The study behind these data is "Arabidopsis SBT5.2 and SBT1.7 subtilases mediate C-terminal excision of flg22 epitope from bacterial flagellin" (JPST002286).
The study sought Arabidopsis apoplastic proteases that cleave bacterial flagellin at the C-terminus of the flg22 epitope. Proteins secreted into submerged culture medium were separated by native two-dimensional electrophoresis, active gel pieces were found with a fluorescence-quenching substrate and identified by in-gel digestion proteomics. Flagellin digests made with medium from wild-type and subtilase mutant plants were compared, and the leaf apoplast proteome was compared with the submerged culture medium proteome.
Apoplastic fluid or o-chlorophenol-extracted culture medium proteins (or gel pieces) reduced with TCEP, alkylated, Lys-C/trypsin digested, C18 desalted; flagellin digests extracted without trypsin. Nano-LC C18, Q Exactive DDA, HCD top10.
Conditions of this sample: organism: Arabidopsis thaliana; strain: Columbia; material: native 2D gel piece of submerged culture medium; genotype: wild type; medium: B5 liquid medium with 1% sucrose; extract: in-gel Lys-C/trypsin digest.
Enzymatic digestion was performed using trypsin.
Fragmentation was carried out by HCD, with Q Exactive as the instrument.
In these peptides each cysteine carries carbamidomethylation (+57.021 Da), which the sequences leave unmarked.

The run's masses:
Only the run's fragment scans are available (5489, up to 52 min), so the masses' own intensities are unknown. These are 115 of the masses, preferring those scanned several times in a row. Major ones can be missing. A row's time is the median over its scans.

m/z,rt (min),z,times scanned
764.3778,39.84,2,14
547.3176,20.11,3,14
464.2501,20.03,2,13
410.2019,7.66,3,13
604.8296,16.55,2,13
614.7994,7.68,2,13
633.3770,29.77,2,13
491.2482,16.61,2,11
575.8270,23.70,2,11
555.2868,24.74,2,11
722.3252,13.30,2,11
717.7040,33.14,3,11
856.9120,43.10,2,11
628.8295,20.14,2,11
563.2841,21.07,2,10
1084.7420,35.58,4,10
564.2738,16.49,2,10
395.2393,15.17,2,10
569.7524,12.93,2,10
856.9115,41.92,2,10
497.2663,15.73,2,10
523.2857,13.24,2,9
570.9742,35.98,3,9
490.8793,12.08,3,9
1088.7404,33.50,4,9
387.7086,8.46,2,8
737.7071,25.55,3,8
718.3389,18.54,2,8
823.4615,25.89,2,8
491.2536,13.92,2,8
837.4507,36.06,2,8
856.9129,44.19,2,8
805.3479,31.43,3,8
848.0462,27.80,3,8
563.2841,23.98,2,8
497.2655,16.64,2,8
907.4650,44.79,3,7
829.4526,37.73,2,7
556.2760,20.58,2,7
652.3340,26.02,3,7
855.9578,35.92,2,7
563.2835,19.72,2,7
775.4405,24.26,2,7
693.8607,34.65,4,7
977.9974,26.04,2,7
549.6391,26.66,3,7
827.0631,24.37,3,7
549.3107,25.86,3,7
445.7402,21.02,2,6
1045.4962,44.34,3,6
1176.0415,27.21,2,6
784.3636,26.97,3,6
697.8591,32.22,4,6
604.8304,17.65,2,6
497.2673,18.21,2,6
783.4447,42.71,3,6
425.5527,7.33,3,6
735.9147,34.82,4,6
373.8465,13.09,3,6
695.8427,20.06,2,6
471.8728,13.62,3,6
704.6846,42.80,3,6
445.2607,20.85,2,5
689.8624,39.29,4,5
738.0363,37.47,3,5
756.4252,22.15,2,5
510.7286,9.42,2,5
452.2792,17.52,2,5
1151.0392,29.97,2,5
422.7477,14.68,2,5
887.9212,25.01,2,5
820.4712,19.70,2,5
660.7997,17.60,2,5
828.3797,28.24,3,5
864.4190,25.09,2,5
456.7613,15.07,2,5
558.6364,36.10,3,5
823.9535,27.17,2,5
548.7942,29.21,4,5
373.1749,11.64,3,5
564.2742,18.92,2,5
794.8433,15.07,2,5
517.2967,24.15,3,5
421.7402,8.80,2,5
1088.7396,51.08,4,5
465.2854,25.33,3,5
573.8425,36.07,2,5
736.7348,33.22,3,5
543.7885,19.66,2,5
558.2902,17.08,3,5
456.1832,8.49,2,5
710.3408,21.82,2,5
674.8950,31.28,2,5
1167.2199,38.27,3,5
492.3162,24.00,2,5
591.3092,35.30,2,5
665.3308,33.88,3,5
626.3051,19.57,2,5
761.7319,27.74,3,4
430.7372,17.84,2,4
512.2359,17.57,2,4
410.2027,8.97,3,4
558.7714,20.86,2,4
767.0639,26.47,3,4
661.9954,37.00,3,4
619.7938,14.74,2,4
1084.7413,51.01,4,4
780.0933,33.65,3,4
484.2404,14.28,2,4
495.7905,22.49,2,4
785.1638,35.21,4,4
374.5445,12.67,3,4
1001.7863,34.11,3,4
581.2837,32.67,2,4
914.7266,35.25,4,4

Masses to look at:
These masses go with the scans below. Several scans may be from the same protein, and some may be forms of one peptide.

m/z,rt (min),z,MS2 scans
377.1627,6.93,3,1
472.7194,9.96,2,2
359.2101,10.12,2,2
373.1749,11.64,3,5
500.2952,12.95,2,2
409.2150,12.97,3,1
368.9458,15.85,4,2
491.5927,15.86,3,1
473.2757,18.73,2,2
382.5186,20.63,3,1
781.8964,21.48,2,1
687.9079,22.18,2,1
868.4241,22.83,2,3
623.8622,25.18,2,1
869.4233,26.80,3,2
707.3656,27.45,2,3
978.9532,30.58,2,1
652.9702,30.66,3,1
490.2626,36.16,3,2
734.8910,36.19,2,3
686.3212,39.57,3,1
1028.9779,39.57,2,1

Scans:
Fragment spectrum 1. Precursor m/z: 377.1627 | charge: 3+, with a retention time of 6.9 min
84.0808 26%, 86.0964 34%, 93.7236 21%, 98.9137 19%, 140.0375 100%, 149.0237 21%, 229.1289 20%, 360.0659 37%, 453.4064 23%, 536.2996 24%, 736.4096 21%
Peptide call: EDPESDYFK
Reliability: 0.60
Interpreted peaks: {"84.0808": "immonium K-NH3", "229.1289": "y3++"}

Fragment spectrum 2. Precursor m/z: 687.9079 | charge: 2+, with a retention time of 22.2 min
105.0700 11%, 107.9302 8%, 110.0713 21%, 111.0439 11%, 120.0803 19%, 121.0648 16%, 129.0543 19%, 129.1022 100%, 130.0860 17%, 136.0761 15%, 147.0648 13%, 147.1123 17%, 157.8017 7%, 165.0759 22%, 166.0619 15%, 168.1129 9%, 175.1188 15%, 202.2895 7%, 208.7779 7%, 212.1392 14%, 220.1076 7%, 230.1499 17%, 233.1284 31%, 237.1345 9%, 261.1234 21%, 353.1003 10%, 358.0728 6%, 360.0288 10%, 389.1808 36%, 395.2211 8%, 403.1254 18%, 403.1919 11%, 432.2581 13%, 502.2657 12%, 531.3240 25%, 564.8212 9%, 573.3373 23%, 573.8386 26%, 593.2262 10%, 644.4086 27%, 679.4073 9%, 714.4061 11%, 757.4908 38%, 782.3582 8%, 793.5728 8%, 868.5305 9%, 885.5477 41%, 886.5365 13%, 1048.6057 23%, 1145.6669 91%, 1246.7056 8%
Peptide call: KTPYQLLVVASR
Reliability: 0.99
Interpreted peaks: {"1145.6669": "y10", "885.5477": "y8", "757.4908": "y7", "389.1808": "internal PYQ", "644.4086": "y6", "573.8386": "y10++ isotope", "531.3240": "y5", "1048.6057": "y9", "573.3373": "y10++", "230.1499": "b2", "175.1188": "y1", "136.0761": "immonium Y", "212.1392": "b2-H2O", "432.2581": "y4", "502.2657": "internal PYQL", "868.5305": "y8-NH3", "564.8212": "y10-NH3++", "1246.7056": "y11"}

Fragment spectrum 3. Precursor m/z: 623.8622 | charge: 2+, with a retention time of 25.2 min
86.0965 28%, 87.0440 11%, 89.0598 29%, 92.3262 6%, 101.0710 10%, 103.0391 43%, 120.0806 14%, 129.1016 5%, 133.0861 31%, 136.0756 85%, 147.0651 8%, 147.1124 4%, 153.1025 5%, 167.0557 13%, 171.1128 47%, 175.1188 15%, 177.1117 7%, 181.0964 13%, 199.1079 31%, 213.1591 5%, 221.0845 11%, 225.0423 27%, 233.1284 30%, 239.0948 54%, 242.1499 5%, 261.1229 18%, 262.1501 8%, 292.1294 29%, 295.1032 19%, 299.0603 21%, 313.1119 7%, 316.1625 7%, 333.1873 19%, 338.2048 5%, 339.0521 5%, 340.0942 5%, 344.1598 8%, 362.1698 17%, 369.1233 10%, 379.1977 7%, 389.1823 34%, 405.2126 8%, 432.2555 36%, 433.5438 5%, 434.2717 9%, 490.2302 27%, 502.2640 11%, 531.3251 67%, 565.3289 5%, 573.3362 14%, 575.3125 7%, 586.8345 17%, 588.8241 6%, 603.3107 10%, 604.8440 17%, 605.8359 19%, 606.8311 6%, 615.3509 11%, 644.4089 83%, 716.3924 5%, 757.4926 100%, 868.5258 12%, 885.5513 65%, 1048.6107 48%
Against scan 2, this peptide measures about 128.09 Da lighter. The peaks in common include scan 2's y1, y4, y5, y6, y7, y8, y9 and y10++.
Peptide call: TPYQLLVVASR
Reliability: 0.99
Interpreted peaks: {"757.4926": "y7", "136.0756": "immonium Y", "644.4089": "y6", "531.3251": "y5", "885.5513": "y8", "1048.6107": "y9", "171.1128": "a2", "432.2555": "y4", "389.1823": "internal PYQ", "199.1079": "b2", "233.1284": "internal PY-CO", "292.1294": "internal YQ", "86.0965": "immonium L/I", "490.2302": "b4", "333.1873": "y3", "261.1229": "internal PY", "362.1698": "b3", "175.1188": "y1", "573.3362": "y10++", "181.0964": "b2-H2O", "868.5258": "y8-NH3", "615.3509": "p-NH3++", "502.2640": "internal PYQL", "603.3107": "b5", "101.0710": "immonium Q", "434.2717": "y8-H2O++", "344.1598": "b3-H2O", "262.1501": "y2", "405.2126": "internal YQL", "316.1625": "y3-NH3", "213.1591": "internal LV", "242.1499": "internal QL", "716.3924": "b6"}

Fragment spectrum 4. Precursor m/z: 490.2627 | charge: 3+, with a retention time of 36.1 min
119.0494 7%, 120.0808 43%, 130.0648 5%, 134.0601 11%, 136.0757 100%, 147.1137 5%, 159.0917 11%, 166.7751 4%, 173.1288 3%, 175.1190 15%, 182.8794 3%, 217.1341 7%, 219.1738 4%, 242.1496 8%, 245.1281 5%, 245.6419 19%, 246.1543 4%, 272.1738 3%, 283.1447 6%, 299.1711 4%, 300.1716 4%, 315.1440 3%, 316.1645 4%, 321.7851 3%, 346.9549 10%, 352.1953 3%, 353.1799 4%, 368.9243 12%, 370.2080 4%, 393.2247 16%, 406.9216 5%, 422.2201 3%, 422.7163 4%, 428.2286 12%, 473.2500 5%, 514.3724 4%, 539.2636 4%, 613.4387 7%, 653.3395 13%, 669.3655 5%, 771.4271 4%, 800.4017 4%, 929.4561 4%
Peptide call: WIQLGAFYPFAR
Reliability: 0.99
Interpreted peaks: {"136.0757": "immonium Y", "120.0808": "immonium F", "245.6419": "y4++", "393.2247": "y3", "175.1190": "y1", "653.3395": "y5", "428.2286": "b3", "159.0917": "immonium W", "242.1496": "internal IQ", "217.1341": "internal PF-CO", "473.2500": "y4-NH3", "669.3655": "b6", "245.1281": "internal PF", "800.4017": "y6", "316.1645": "internal PFA", "370.2080": "internal QLGA", "300.1716": "b2", "299.1711": "internal QLG", "246.1543": "y2", "272.1738": "a2"}

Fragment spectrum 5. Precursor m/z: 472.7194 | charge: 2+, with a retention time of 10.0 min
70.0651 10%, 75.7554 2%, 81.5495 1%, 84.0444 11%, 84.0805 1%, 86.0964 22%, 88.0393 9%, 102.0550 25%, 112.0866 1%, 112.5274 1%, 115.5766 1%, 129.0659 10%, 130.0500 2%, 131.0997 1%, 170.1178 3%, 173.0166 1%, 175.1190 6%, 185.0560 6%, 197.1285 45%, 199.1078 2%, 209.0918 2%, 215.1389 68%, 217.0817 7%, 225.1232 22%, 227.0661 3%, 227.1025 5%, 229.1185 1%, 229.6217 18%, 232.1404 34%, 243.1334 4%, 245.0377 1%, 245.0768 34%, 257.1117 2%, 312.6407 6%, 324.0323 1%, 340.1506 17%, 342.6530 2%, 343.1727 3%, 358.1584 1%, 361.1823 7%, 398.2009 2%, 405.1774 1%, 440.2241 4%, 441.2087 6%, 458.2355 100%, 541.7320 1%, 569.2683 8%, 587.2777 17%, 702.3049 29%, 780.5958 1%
Peptide call: EIDEPEGR
Reliability: 0.99
Interpreted peaks: {"458.2355": "y4", "215.1389": "a2", "245.0768": "internal DE", "232.1404": "y2", "702.3049": "y6", "102.0550": "a1", "86.0964": "immonium L/I", "225.1232": "b2-H2O", "229.6217": "y4++", "340.1506": "b3-H2O", "587.2777": "y5", "84.0444": "immonium E-H2O", "70.0651": "immonium P", "88.0393": "immonium D", "569.2683": "y5-H2O", "217.0817": "internal DE-CO", "361.1823": "y3", "175.1190": "y1", "441.2087": "y4-NH3", "227.1025": "internal EP", "243.1334": "b2", "440.2241": "y4-H2O", "227.0661": "internal DE-H2O", "343.1727": "y3-H2O", "209.0918": "internal EP-H2O", "342.6530": "y6-H2O++", "199.1078": "internal EP-CO", "229.1185": "internal ID", "358.1584": "b3", "112.0866": "immonium R-NH3"}

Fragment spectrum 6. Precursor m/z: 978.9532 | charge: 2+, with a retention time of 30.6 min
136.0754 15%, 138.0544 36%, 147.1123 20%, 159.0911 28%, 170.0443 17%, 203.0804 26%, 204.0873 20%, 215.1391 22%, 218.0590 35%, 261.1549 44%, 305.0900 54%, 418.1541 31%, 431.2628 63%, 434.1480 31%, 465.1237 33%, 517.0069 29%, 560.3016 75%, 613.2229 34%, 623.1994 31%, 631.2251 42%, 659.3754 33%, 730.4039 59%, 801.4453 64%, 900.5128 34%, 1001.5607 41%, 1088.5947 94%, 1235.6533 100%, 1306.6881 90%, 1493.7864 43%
Peptide call: CGSCWAFSTVAAVEGINK
Reliability: 0.99
Interpreted peaks: {"1235.6533": "y12", "1088.5947": "y11", "1306.6881": "y13", "560.3016": "y5", "801.4453": "y8", "431.2628": "y4", "730.4039": "y7", "305.0900": "b3", "261.1549": "y2", "1001.5607": "y10", "218.0590": "b2", "900.5128": "y9", "659.3754": "y6", "465.1237": "b4", "434.1480": "internal SCW", "418.1541": "internal CWA", "159.0911": "immonium W", "147.1123": "y1"}

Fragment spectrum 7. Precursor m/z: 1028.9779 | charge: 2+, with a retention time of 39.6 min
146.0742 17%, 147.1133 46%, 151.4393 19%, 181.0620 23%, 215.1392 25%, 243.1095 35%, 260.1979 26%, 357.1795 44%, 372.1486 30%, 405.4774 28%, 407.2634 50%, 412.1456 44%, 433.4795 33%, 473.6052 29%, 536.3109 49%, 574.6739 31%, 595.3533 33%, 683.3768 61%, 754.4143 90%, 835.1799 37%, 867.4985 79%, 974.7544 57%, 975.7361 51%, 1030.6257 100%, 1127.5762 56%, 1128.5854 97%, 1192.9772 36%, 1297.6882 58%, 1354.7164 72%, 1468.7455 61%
Peptide call: QNEGCNGGLMEIAFEFIK
Reliability: 0.99
Interpreted peaks: {"754.4143": "y6", "867.4985": "y7", "1354.7164": "y12", "1468.7455": "y13", "683.3768": "y5", "1297.6882": "y11", "1127.5762": "y9", "407.2634": "y3", "536.3109": "y4", "147.1133": "y1", "412.1456": "b4-NH3", "243.1095": "b2", "372.1486": "b3", "260.1979": "y2"}

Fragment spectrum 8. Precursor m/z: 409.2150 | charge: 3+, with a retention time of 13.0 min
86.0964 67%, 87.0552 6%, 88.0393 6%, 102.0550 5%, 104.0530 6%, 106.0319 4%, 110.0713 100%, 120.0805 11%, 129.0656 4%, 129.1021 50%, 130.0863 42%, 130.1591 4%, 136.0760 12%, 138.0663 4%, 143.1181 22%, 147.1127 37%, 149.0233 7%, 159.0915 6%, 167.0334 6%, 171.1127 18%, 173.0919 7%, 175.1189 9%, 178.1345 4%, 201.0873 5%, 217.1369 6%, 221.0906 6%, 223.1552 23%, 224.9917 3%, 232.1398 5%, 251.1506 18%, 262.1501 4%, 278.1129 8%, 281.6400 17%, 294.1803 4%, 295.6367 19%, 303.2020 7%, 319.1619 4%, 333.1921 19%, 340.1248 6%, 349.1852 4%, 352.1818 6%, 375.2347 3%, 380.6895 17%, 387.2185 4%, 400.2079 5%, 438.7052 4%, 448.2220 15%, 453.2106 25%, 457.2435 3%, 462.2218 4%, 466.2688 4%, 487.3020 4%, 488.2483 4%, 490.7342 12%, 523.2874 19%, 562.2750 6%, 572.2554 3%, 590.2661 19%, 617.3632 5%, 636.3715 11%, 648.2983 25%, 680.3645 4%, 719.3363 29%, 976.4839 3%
Peptide call: HISDHLGYGVK
Reliability: 0.99
Interpreted peaks: {"110.0713": "immonium H", "86.0964": "immonium L/I", "129.1021": "y1-H2O", "130.0863": "y1-NH3", "147.1127": "y1", "453.2106": "b4", "223.1552": "a2", "143.1181": "internal LG-CO", "590.2661": "b5", "523.2874": "y5", "295.6367": "b5++", "171.1127": "internal LG", "251.1506": "b2", "380.6895": "b7++", "490.7342": "b9++", "136.0760": "immonium Y", "636.3715": "y6", "278.1129": "internal GYG", "303.2020": "y3", "88.0393": "immonium D", "340.1248": "internal SDH", "221.0906": "internal GY", "562.2750": "a5", "352.1818": "b6++", "488.2483": "y9++", "262.1501": "y5++", "387.2185": "y7++", "466.2688": "y4", "462.2218": "b8++", "572.2554": "b5-H2O"}

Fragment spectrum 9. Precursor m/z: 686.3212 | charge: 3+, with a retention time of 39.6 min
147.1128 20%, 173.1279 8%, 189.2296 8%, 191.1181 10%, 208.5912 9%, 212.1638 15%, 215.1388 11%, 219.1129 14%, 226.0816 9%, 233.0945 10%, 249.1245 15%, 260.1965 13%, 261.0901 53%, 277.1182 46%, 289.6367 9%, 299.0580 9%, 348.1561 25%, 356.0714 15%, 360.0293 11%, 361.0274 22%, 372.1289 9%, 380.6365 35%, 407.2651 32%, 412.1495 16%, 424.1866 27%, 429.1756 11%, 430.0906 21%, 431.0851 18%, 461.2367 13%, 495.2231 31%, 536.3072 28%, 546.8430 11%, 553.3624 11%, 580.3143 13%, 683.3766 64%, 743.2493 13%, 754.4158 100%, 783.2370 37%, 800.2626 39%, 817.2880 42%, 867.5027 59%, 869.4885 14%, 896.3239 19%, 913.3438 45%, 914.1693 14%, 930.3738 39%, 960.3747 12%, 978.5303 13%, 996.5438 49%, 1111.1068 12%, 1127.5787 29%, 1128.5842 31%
The same neutral mass as scan 7, in a different charge state and at about the same time. Shared peaks include that scan's y1, y2, y3, y4, y5, y6, y7 and y9.
Peptide call: QNEGCNGGLMEIAFEFIK
Reliability: 0.99
Interpreted peaks: {"754.4158": "y6", "683.3766": "y5", "867.5027": "y7", "261.0901": "internal ME", "996.5438": "y8", "277.1182": "internal FE", "913.3438": "b9-NH3", "817.2880": "b8", "930.3738": "b9", "800.2626": "b8-NH3", "407.2651": "y3", "1128.5842": "y9 isotope", "495.2231": "internal AFEF", "1127.5787": "y9", "536.3072": "y4", "424.1866": "internal FEF", "348.1561": "internal AFE", "147.1128": "y1", "412.1495": "b4-NH3", "249.1245": "internal FE-CO", "219.1129": "internal AF", "260.1965": "y2", "743.2493": "b7-NH3", "461.2367": "internal EIAF", "978.5303": "y8-H2O", "429.1756": "b4", "233.0945": "internal ME-CO", "191.1181": "internal AF-CO", "226.0816": "b2-NH3"}

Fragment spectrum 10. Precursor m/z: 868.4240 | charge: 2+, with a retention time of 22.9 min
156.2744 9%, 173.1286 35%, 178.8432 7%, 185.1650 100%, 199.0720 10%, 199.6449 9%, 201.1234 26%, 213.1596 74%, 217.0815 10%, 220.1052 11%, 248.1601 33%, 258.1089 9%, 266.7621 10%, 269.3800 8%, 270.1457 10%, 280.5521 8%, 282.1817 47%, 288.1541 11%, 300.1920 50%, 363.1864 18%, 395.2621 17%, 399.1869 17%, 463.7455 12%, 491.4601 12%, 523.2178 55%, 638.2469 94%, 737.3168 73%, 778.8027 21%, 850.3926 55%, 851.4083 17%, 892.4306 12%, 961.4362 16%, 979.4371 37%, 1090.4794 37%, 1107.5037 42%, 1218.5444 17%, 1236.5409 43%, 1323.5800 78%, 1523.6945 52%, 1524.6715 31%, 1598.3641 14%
Peptide call: LVSLSEQELVDCDTK
Reliability: 0.99
Interpreted peaks: {"185.1650": "a2", "638.2469": "y5", "1323.5800": "y11", "213.1596": "b2", "737.3168": "y6", "850.3926": "y7", "523.2178": "y4", "1523.6945": "y13", "300.1920": "b3", "282.1817": "b3-H2O", "1236.5409": "y10", "1107.5037": "y9", "1090.4794": "y9-NH3", "979.4371": "y8", "173.1286": "internal SL-CO", "248.1601": "y2", "201.1234": "internal SL", "363.1864": "y3", "1218.5444": "y10-H2O", "395.2621": "b4-H2O", "961.4362": "y8-H2O", "288.1541": "internal SLS", "199.0720": "internal SE-H2O", "217.0815": "internal SE", "270.1457": "internal SLS-H2O", "258.1089": "internal EQ"}

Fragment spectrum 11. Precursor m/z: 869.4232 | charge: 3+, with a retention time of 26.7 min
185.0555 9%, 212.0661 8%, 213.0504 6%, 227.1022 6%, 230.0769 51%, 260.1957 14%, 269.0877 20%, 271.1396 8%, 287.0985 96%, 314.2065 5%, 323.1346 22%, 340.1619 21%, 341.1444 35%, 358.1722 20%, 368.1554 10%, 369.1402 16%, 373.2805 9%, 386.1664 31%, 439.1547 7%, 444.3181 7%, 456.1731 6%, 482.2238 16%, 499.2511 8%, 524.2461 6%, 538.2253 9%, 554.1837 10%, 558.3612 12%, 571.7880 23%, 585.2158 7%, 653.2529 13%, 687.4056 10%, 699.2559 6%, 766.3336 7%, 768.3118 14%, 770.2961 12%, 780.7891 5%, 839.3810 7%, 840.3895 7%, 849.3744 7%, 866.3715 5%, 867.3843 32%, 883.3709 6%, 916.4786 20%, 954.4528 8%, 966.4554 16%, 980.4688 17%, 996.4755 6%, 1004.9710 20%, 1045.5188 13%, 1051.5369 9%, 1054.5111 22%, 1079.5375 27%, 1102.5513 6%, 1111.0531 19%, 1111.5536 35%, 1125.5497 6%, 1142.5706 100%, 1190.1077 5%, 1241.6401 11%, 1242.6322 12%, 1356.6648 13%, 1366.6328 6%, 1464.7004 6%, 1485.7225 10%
Peptide call: DNGVLVTIDGHEDVPENDENALLK
Reliability: 0.99
Interpreted peaks: {"1142.5706": "y10", "287.0985": "b3", "230.0769": "b2", "1111.5536": "y20++ isotope", "341.1444": "internal PEN", "386.1664": "b4", "571.7880": "y10++", "323.1346": "internal PEN-H2O", "1054.5111": "y19++", "358.1722": "a4", "269.0877": "b3-H2O", "916.4786": "y8", "1004.9710": "y18++", "1111.0531": "y20++", "369.1402": "b4-NH3", "482.2238": "b5-NH3", "260.1957": "y2", "1045.5188": "y9", "1356.6648": "y12", "558.3612": "y5", "1241.6401": "y11", "687.4056": "y6", "368.1554": "b4-H2O", "373.2805": "y3", "271.1396": "internal NGV", "499.2511": "b5", "954.4528": "y17++", "212.0661": "b2-H2O", "439.1547": "internal DGHE", "444.3181": "y4", "840.3895": "y15++", "585.2158": "internal PENDE", "1464.7004": "b14", "1125.5497": "y10-NH3", "227.1022": "internal PE", "213.0504": "b2-NH3", "456.1731": "internal PEND", "699.2559": "internal PENDEN", "314.2065": "internal LVT"}

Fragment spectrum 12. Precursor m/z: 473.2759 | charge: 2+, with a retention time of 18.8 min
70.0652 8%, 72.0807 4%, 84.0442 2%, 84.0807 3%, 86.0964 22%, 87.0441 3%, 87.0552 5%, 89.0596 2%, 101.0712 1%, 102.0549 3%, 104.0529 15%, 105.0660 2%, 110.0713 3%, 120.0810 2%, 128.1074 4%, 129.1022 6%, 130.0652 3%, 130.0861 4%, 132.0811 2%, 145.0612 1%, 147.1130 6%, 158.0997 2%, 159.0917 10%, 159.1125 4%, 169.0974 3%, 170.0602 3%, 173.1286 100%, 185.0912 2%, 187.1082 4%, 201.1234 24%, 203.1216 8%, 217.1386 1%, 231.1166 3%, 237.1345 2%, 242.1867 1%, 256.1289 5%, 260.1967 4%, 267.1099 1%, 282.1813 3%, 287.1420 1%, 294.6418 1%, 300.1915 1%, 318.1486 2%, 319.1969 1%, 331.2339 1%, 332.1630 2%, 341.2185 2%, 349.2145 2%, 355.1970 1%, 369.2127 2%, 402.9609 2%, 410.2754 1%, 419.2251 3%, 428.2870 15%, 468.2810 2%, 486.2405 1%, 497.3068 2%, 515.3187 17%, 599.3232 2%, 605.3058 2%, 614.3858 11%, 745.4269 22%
Peptide call: SIMVSPALK
Reliability: 0.99
Interpreted peaks: {"173.1286": "a2", "201.1234": "b2", "745.4269": "y7", "86.0964": "immonium L/I", "515.3187": "y5", "428.2870": "y4", "104.0529": "immonium M", "614.3858": "y6", "203.1216": "internal MV-CO", "70.0652": "immonium P", "147.1130": "y1", "129.1022": "y1-H2O", "256.1289": "internal SPA", "260.1967": "y2", "187.1082": "internal VS", "72.0807": "immonium V", "159.1125": "internal VS-CO", "130.0861": "y1-NH3", "231.1166": "internal MV", "282.1813": "internal PAL", "84.0807": "immonium K-NH3", "169.0974": "internal PA", "369.2127": "internal SPAL", "332.1630": "b3", "318.1486": "internal MVS", "497.3068": "y5-H2O", "185.0912": "internal SP", "355.1970": "internal VSPA", "242.1867": "y2-H2O", "410.2754": "y4-H2O", "331.2339": "y3"}

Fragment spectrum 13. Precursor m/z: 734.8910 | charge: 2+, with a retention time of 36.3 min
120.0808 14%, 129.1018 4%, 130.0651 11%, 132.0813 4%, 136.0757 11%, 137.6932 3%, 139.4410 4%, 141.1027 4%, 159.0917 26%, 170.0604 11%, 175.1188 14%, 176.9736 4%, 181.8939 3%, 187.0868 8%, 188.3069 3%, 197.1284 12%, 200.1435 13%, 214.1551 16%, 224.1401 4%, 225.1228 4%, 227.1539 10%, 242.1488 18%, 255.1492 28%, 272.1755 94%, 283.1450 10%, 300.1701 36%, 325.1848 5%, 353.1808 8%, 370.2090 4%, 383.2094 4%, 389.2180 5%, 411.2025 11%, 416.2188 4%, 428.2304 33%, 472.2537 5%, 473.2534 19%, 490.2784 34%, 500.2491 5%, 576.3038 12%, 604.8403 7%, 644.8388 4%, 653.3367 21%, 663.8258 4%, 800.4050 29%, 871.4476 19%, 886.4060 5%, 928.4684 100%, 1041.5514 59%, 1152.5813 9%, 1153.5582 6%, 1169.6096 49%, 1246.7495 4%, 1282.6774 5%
Same neutral mass as scan 4, at another charge and at about the same time. Shared peaks include scan 4's b2, b3, y1, y5 and y6.
Peptide call: WIQLGAFYPFAR
Reliability: 0.99
Interpreted peaks: {"928.4684": "y8", "272.1755": "a2", "1041.5514": "y9", "1169.6096": "y10", "300.1701": "b2", "490.2784": "y4", "428.2304": "b3", "800.4050": "y6", "159.0917": "immonium W", "653.3367": "y5", "871.4476": "y7", "473.2534": "y4-NH3", "242.1488": "internal IQ", "214.1551": "internal IQ-CO", "120.0808": "immonium F", "175.1188": "y1", "136.0757": "immonium Y", "411.2025": "b3-NH3", "1152.5813": "y10-NH3", "389.2180": "internal LGAF", "1282.6774": "y11", "370.2090": "internal QLGA"}

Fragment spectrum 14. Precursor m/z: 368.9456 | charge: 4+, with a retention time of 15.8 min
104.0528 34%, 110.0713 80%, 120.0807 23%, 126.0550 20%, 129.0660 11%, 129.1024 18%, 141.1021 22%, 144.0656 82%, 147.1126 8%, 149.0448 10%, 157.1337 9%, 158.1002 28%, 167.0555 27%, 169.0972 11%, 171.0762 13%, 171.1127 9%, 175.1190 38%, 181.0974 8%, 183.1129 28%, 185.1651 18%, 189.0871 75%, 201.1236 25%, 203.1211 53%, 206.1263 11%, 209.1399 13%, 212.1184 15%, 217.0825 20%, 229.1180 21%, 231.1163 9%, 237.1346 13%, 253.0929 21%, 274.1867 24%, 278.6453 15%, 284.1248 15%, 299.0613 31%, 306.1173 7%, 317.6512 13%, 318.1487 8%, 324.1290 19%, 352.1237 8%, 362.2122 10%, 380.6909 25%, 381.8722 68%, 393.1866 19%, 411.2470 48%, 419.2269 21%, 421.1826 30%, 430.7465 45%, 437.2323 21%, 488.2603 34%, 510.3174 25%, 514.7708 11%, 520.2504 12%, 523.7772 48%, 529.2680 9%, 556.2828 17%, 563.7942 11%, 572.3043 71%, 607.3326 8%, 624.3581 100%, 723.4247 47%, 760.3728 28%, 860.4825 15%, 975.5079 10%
Peptide call: LDTPADHVNVHVR
Reliability: 0.99
Interpreted peaks: {"624.3581": "y5", "110.0713": "immonium H", "189.0871": "internal DT-CO", "572.3043": "y10++", "381.8722": "y10+++", "411.2470": "y3", "523.7772": "y9++", "723.4247": "y6", "430.7465": "y7++", "175.1190": "y1", "488.2603": "y8++", "421.1826": "internal PADH", "510.3174": "y4", "201.1236": "a2", "274.1867": "y2", "141.1021": "internal PA-CO", "229.1180": "b2", "253.0929": "internal DH", "217.0825": "internal DT", "324.1290": "internal ADH", "284.1248": "internal PAD", "860.4825": "y7", "209.1399": "internal HV-CO", "237.1346": "internal HV", "520.2504": "internal PADHV", "563.7942": "y10-NH3++", "514.7708": "y9-H2O++", "206.1263": "y3++", "169.0972": "internal PA", "975.5079": "y8", "362.2122": "y6++", "607.3326": "y5-NH3"}

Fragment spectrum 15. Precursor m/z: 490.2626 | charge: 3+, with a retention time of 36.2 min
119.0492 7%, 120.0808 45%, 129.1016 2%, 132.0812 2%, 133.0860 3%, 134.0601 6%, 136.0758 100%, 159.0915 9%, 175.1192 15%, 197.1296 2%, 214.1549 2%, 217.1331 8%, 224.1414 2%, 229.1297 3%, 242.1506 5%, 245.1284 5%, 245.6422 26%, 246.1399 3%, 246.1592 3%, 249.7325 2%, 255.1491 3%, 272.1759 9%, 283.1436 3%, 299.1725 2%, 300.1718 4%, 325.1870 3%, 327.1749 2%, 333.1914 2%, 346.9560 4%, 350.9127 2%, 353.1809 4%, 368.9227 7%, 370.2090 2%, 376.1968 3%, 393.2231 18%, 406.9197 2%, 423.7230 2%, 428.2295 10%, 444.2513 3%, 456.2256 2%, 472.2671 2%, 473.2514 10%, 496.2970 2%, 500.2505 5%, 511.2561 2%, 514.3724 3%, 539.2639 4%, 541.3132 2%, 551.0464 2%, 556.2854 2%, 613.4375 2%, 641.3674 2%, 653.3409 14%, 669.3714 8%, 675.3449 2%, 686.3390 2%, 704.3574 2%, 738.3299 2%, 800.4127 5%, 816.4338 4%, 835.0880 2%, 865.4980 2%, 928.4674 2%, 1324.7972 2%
Same precursor as scan 4 and at about the same time. Recurring here: that scan's b3, b6, y1, y2, y3, y4++, y5 and y6.
Peptide call: WIQLGAFYPFAR
Reliability: 0.99
Interpreted peaks: {"136.0758": "immonium Y", "120.0808": "immonium F", "245.6422": "y4++", "393.2231": "y3", "175.1192": "y1", "653.3409": "y5", "428.2295": "b3", "473.2514": "y4-NH3", "272.1759": "a2", "159.0915": "immonium W", "217.1331": "internal PF-CO", "669.3714": "b6", "242.1506": "internal IQ", "245.1284": "internal PF", "800.4127": "y6", "300.1718": "b2", "816.4338": "b7", "246.1592": "y2", "229.1297": "y2-NH3", "376.1968": "y3-NH3", "214.1549": "internal IQ-CO", "472.2671": "y4-H2O", "299.1725": "internal QLG", "370.2090": "internal QLGA", "928.4674": "y8", "541.3132": "b4", "456.2256": "y8-NH3++", "327.1749": "y5++"}

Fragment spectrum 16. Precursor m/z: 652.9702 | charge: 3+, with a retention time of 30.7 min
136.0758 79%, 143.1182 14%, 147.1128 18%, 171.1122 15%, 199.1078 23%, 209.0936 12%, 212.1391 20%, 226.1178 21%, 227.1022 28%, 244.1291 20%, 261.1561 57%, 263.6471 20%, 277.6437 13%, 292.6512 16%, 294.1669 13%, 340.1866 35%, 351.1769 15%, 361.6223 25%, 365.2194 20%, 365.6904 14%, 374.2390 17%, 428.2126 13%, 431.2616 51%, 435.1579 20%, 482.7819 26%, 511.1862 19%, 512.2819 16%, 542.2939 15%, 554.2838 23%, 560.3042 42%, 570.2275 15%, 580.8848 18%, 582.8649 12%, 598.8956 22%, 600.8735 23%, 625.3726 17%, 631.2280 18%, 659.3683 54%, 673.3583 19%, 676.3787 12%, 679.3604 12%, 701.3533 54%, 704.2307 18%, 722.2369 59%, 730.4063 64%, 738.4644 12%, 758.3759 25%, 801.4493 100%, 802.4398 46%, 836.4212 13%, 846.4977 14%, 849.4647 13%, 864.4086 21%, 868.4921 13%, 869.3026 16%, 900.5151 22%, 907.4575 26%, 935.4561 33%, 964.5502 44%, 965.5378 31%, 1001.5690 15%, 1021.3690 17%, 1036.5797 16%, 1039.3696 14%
Same neutral mass as scan 6, in a different charge state and at about the same time. The peaks in common include that scan's y2, y4, y5, y6, y7, y8, y9 and y10.
Peptide call: CGSCWAFSTVAAVEGINK
Reliability: 0.99
Interpreted peaks: {"801.4493": "y8", "730.4063": "y7", "722.2369": "b6", "261.1561": "y2", "659.3683": "y6", "431.2616": "y4", "560.3042": "y5", "900.5151": "y9", "244.1291": "y2-NH3", "147.1128": "y1", "704.2307": "b6-H2O", "374.2390": "y3", "869.3026": "b7", "542.2939": "y5-H2O", "1001.5690": "y10", "1039.3696": "b9-H2O"}

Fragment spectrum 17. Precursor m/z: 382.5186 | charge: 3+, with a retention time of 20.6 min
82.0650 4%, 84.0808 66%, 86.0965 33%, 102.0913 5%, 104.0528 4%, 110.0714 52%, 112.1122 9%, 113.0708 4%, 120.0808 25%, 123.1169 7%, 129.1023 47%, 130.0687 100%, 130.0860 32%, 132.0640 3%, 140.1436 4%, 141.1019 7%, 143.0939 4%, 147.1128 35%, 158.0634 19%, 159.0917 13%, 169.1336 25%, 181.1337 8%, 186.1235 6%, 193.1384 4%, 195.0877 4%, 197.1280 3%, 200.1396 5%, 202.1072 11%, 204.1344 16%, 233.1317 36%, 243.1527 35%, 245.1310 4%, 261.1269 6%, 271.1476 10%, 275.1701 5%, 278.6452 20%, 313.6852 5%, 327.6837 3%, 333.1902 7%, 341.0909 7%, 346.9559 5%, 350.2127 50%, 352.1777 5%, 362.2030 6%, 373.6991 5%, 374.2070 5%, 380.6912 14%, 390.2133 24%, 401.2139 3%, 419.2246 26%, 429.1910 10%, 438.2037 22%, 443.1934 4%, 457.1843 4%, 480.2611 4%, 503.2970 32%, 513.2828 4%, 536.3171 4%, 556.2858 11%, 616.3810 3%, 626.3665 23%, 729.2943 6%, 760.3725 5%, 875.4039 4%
Peptide call: no peptide assigned

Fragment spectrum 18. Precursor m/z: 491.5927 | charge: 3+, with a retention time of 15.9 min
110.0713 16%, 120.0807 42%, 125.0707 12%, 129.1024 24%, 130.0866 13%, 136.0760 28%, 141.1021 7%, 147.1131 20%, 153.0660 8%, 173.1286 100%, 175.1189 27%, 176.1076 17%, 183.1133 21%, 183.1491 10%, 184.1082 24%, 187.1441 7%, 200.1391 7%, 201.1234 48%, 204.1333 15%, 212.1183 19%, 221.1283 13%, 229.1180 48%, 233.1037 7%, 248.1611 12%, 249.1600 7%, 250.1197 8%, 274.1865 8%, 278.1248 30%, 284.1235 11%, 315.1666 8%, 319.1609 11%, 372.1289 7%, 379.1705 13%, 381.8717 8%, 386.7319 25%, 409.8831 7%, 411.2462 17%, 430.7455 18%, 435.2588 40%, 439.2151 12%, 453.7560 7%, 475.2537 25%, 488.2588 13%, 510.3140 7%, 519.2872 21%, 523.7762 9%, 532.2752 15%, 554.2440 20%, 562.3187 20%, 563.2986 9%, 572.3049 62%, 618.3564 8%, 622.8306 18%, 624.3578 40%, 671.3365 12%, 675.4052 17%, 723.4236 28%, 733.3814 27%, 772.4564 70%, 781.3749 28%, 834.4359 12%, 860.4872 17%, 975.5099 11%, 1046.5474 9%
The same neutral mass as scan 14, in a different charge state and at about the same time. Shared peaks include that scan's y6, y7, y7++, y8, y8++, y9++, y10++ and y10+++.
Peptide call: LDTPADHVNVHVR
Reliability: 0.99
Interpreted peaks: {"572.3049": "y10++", "229.1180": "b2", "201.1234": "a2", "624.3578": "y5", "723.4236": "y6", "175.1189": "y1", "430.7455": "y7++", "622.8306": "y11++", "411.2462": "y3", "860.4872": "y7", "110.0713": "immonium H", "488.2588": "y8++", "671.3365": "y12-H2O++", "284.1235": "internal PAD", "975.5099": "y8", "563.2986": "y10-H2O++", "523.7762": "y9++", "1046.5474": "y9", "274.1865": "y2", "381.8717": "y10+++", "510.3140": "y4"}
Another precursor seems to contribute: SINIDYEK (2+, m/z 491.25): y1 147.1131, b3 315.1666, y3 439.2151, y4 554.2440, y6 781.3749

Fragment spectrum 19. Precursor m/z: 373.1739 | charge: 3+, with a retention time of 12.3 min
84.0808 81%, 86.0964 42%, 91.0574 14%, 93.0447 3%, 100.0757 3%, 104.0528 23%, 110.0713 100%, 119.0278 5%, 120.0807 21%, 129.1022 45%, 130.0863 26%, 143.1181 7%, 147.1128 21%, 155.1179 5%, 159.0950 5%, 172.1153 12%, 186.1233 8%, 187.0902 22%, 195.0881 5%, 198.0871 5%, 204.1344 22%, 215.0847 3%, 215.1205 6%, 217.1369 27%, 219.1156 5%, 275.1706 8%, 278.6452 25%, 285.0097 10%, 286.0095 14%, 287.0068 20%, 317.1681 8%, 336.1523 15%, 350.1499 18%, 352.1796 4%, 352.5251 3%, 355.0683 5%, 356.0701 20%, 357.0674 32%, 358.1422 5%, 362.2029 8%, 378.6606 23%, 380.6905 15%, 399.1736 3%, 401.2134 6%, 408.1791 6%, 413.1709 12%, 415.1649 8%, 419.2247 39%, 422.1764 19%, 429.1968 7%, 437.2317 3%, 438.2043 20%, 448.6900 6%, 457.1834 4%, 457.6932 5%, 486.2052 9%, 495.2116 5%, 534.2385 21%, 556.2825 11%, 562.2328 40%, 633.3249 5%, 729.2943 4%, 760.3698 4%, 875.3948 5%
Peptide call: no peptide assigned
A peptide near this m/z would explain some peaks: M[+15.9949]VIGFHGSAGK (3+, m/z 373.86): y1 147.1128, y2 204.1344, y3 275.1706, y4 362.2029, y5 419.2247, y6 556.2825, y8 760.3698

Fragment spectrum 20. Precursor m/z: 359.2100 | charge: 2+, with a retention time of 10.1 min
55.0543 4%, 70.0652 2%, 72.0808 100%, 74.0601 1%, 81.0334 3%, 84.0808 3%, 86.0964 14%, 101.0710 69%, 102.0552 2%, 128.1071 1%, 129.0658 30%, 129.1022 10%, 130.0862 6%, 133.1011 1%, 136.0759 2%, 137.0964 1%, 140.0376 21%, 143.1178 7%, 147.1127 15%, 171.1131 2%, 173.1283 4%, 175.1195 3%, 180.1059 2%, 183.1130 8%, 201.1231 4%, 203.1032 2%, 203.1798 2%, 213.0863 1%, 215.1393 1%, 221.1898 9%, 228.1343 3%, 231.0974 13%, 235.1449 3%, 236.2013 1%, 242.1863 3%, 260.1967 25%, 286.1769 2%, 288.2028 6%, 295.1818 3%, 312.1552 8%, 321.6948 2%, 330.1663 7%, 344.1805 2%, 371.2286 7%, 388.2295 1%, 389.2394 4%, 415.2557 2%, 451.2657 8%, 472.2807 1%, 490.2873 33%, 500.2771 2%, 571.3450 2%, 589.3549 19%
Peptide call: GAVTEIK
Reliability: 0.99
Interpreted peaks: {"72.0808": "immonium V", "101.0710": "a2", "490.2873": "y4", "129.0658": "b2", "260.1967": "y2", "589.3549": "y5", "147.1127": "y1", "86.0964": "immonium L/I", "231.0974": "internal TE", "129.1022": "y1-H2O", "312.1552": "internal VTE-H2O", "183.1130": "internal VT-H2O", "330.1663": "internal VTE", "143.1178": "internal AV-CO", "371.2286": "y3-H2O", "130.0862": "y1-NH3", "201.1231": "internal VT", "389.2394": "y3", "173.1283": "internal VT-CO", "84.0808": "immonium K-NH3", "228.1343": "b3", "242.1863": "y2-H2O", "295.1818": "y5++", "321.6948": "y6-H2O++", "171.1131": "internal AV", "344.1805": "internal TEI", "102.0552": "immonium E", "203.1032": "internal TE-CO", "571.3450": "y5-H2O", "286.1769": "y5-H2O++", "74.0601": "immonium T", "472.2807": "y4-H2O", "213.0863": "internal TE-H2O"}

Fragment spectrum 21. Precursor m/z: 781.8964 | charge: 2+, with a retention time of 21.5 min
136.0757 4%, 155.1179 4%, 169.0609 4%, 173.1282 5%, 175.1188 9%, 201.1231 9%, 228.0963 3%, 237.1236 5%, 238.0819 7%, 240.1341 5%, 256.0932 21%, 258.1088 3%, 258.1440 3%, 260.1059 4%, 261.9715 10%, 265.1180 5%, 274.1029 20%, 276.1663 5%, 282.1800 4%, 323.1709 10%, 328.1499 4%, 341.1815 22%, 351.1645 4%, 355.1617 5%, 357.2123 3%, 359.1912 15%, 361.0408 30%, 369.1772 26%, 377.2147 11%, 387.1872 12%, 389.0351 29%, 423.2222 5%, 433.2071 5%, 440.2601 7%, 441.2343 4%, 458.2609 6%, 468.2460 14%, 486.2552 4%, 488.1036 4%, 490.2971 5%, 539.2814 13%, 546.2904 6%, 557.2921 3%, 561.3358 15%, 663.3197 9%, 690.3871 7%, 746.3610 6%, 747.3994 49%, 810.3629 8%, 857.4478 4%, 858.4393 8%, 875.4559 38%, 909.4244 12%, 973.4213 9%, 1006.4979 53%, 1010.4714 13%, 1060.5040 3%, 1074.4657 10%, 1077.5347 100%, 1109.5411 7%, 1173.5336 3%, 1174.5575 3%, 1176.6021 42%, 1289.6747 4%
Peptide call: EGSIVAMQGEALTTR
Reliability: 0.99
Interpreted peaks: {"1077.5347": "y10", "1006.4979": "y9", "747.3994": "y7", "1176.6021": "y11", "875.4559": "y8", "369.1772": "b4-H2O", "256.0932": "b3-H2O", "274.1029": "b3", "561.3358": "y5", "359.1912": "a4", "468.2460": "b5-H2O", "387.1872": "b4", "377.2147": "y3", "175.1188": "y1", "201.1231": "internal SI", "458.2609": "a5", "276.1663": "y2", "173.1282": "internal SI-CO", "490.2971": "y4", "240.1341": "internal GSI-H2O", "169.0609": "b2-H2O", "857.4478": "y8-H2O", "486.2552": "b5", "260.1059": "internal MQ", "258.1088": "internal GEA", "357.2123": "internal GSIV", "557.2921": "b6", "258.1440": "internal GSI", "1060.5040": "y10-NH3"}

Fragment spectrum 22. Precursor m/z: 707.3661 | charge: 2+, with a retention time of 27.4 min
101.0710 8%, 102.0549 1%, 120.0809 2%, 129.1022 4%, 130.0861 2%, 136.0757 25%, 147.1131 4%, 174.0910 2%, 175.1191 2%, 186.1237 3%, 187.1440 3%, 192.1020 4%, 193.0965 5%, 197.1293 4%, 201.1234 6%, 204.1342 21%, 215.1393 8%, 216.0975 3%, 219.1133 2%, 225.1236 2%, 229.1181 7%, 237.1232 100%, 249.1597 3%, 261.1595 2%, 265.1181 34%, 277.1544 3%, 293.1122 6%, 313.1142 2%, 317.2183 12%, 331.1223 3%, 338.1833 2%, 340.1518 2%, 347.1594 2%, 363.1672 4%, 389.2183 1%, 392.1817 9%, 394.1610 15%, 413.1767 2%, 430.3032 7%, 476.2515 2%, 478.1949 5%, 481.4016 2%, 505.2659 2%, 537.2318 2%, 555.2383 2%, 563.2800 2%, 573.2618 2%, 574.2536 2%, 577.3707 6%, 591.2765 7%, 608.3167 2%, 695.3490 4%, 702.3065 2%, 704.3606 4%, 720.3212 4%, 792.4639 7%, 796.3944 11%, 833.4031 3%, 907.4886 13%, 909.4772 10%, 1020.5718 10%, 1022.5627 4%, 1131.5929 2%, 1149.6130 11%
Peptide call: TYEIDSQFLIGK
Reliability: 0.99
Interpreted peaks: {"237.1232": "a2", "265.1181": "b2", "136.0757": "immonium Y", "204.1342": "y2", "394.1610": "b3", "907.4886": "y8", "317.2183": "y3", "1149.6130": "y10", "1020.5718": "y9", "101.0710": "immonium Q", "792.4639": "y7", "229.1181": "internal ID", "430.3032": "y4", "201.1234": "internal ID-CO", "293.1122": "internal YE", "577.3707": "y5", "478.1949": "internal DSQF", "129.1022": "y1-H2O", "147.1131": "y1", "363.1672": "internal SQF", "216.0975": "internal SQ", "331.1223": "internal DSQ", "186.1237": "y2-H2O", "261.1595": "internal FL", "476.2515": "internal SQFL", "120.0809": "immonium F", "313.1142": "internal DSQ-H2O", "130.0861": "y1-NH3", "102.0549": "immonium E", "389.2183": "internal QFL"}

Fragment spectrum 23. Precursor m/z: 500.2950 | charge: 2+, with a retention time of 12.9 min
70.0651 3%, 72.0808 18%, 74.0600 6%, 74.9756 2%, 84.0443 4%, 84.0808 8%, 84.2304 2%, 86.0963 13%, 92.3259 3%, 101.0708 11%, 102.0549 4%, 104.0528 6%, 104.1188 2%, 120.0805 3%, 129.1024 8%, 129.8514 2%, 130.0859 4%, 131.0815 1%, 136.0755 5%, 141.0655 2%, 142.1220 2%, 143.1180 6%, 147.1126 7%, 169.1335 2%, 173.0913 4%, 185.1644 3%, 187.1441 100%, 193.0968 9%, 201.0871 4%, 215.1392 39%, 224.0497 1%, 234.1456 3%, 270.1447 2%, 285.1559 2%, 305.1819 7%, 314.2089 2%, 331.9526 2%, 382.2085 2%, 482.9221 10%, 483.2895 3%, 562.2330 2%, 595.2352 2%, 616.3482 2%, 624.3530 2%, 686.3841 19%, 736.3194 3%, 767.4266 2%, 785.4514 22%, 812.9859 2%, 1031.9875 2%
Peptide call: TLVGQPVGTK
Reliability: 0.90
Interpreted peaks: {"187.1441": "a2", "215.1392": "b2", "785.4514": "y8", "686.3841": "y7", "72.0808": "immonium V", "86.0963": "immonium L/I", "101.0708": "immonium Q", "129.1024": "y1-H2O", "84.0808": "immonium K-NH3", "305.1819": "y3", "147.1126": "y1", "74.0600": "a1", "130.0859": "y1-NH3", "84.0443": "immonium Q-NH3", "483.2895": "y5-H2O", "70.0651": "immonium P", "285.1559": "internal VGQ", "382.2085": "internal VGQP", "314.2089": "b3"}

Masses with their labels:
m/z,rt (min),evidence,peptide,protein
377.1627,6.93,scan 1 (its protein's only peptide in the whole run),EDPESDYFK (uncertain),"BARS1 (or a close relative), if the peptide is right (rests on one peptide)"
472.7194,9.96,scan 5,EIDEPEGR,CEP2
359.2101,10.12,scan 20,GAVTEIK,CEP2
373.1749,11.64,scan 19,unknown,-
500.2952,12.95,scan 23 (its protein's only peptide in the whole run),TLVGQPVGTK,SBT3.6 (or a close relative) (rests on one peptide)
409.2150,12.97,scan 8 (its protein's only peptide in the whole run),HISDHLGYGVK,RGP5 (rests on one peptide)
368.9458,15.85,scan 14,LDTPADHVNVHVR,Maltase (A0A7G2FDZ4)
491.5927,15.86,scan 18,LDTPADHVNVHVR,Maltase (A0A7G2FDZ4)
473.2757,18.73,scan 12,SIMVSPALK,Maltase (A0A7G2FDZ4)
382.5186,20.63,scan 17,unknown,-
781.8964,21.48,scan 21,EGSIVAMQGEALTTR,Maltase (A0A7G2FDZ4)
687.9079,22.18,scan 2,KTPYQLLVVASR,Maltase (A0A7G2FDZ4)
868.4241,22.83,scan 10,LVSLSEQELVDCDTK,CEP2
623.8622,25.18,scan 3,TPYQLLVVASR,Maltase (A0A7G2FDZ4)
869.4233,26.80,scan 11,DNGVLVTIDGHEDVPENDENALLK,CEP2
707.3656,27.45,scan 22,TYEIDSQFLIGK,Maltase (A0A7G2FDZ4)
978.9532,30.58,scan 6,CGSCWAFSTVAAVEGINK,CEP2 (or a close relative)
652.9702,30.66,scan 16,CGSCWAFSTVAAVEGINK,CEP2 (or a close relative)
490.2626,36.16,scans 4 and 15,WIQLGAFYPFAR,Maltase (A0A7G2FDZ4)
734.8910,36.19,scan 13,WIQLGAFYPFAR,Maltase (A0A7G2FDZ4)
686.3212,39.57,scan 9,QNEGCNGGLMEIAFEFIK,CEP2
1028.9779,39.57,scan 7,QNEGCNGGLMEIAFEFIK,CEP2

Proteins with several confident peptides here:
- Scans 2, 3, 4, 12, 13, 14, 15, 18, 21 and 22: 7 peptides of Maltase (AT9943_LOCUS18913, A0A7G2FDZ4, Arabidopsis thaliana). These scans cover residues 1025-1036, 1100-1120, 1155-1182 and 1186-1197 of its 1324 residues.
- Scans 5, 6, 7, 9, 10, 11, 16 and 20: 6 peptides of KDEL-tailed cysteine endopeptidase CEP2 (CEP2, Q9STL4, Arabidopsis thaliana). These scans cover residues 138-144, 149-166, 172-204, 229-252 and 325-332 of its 361 residues. 1 of the peptides could also come from a close relative.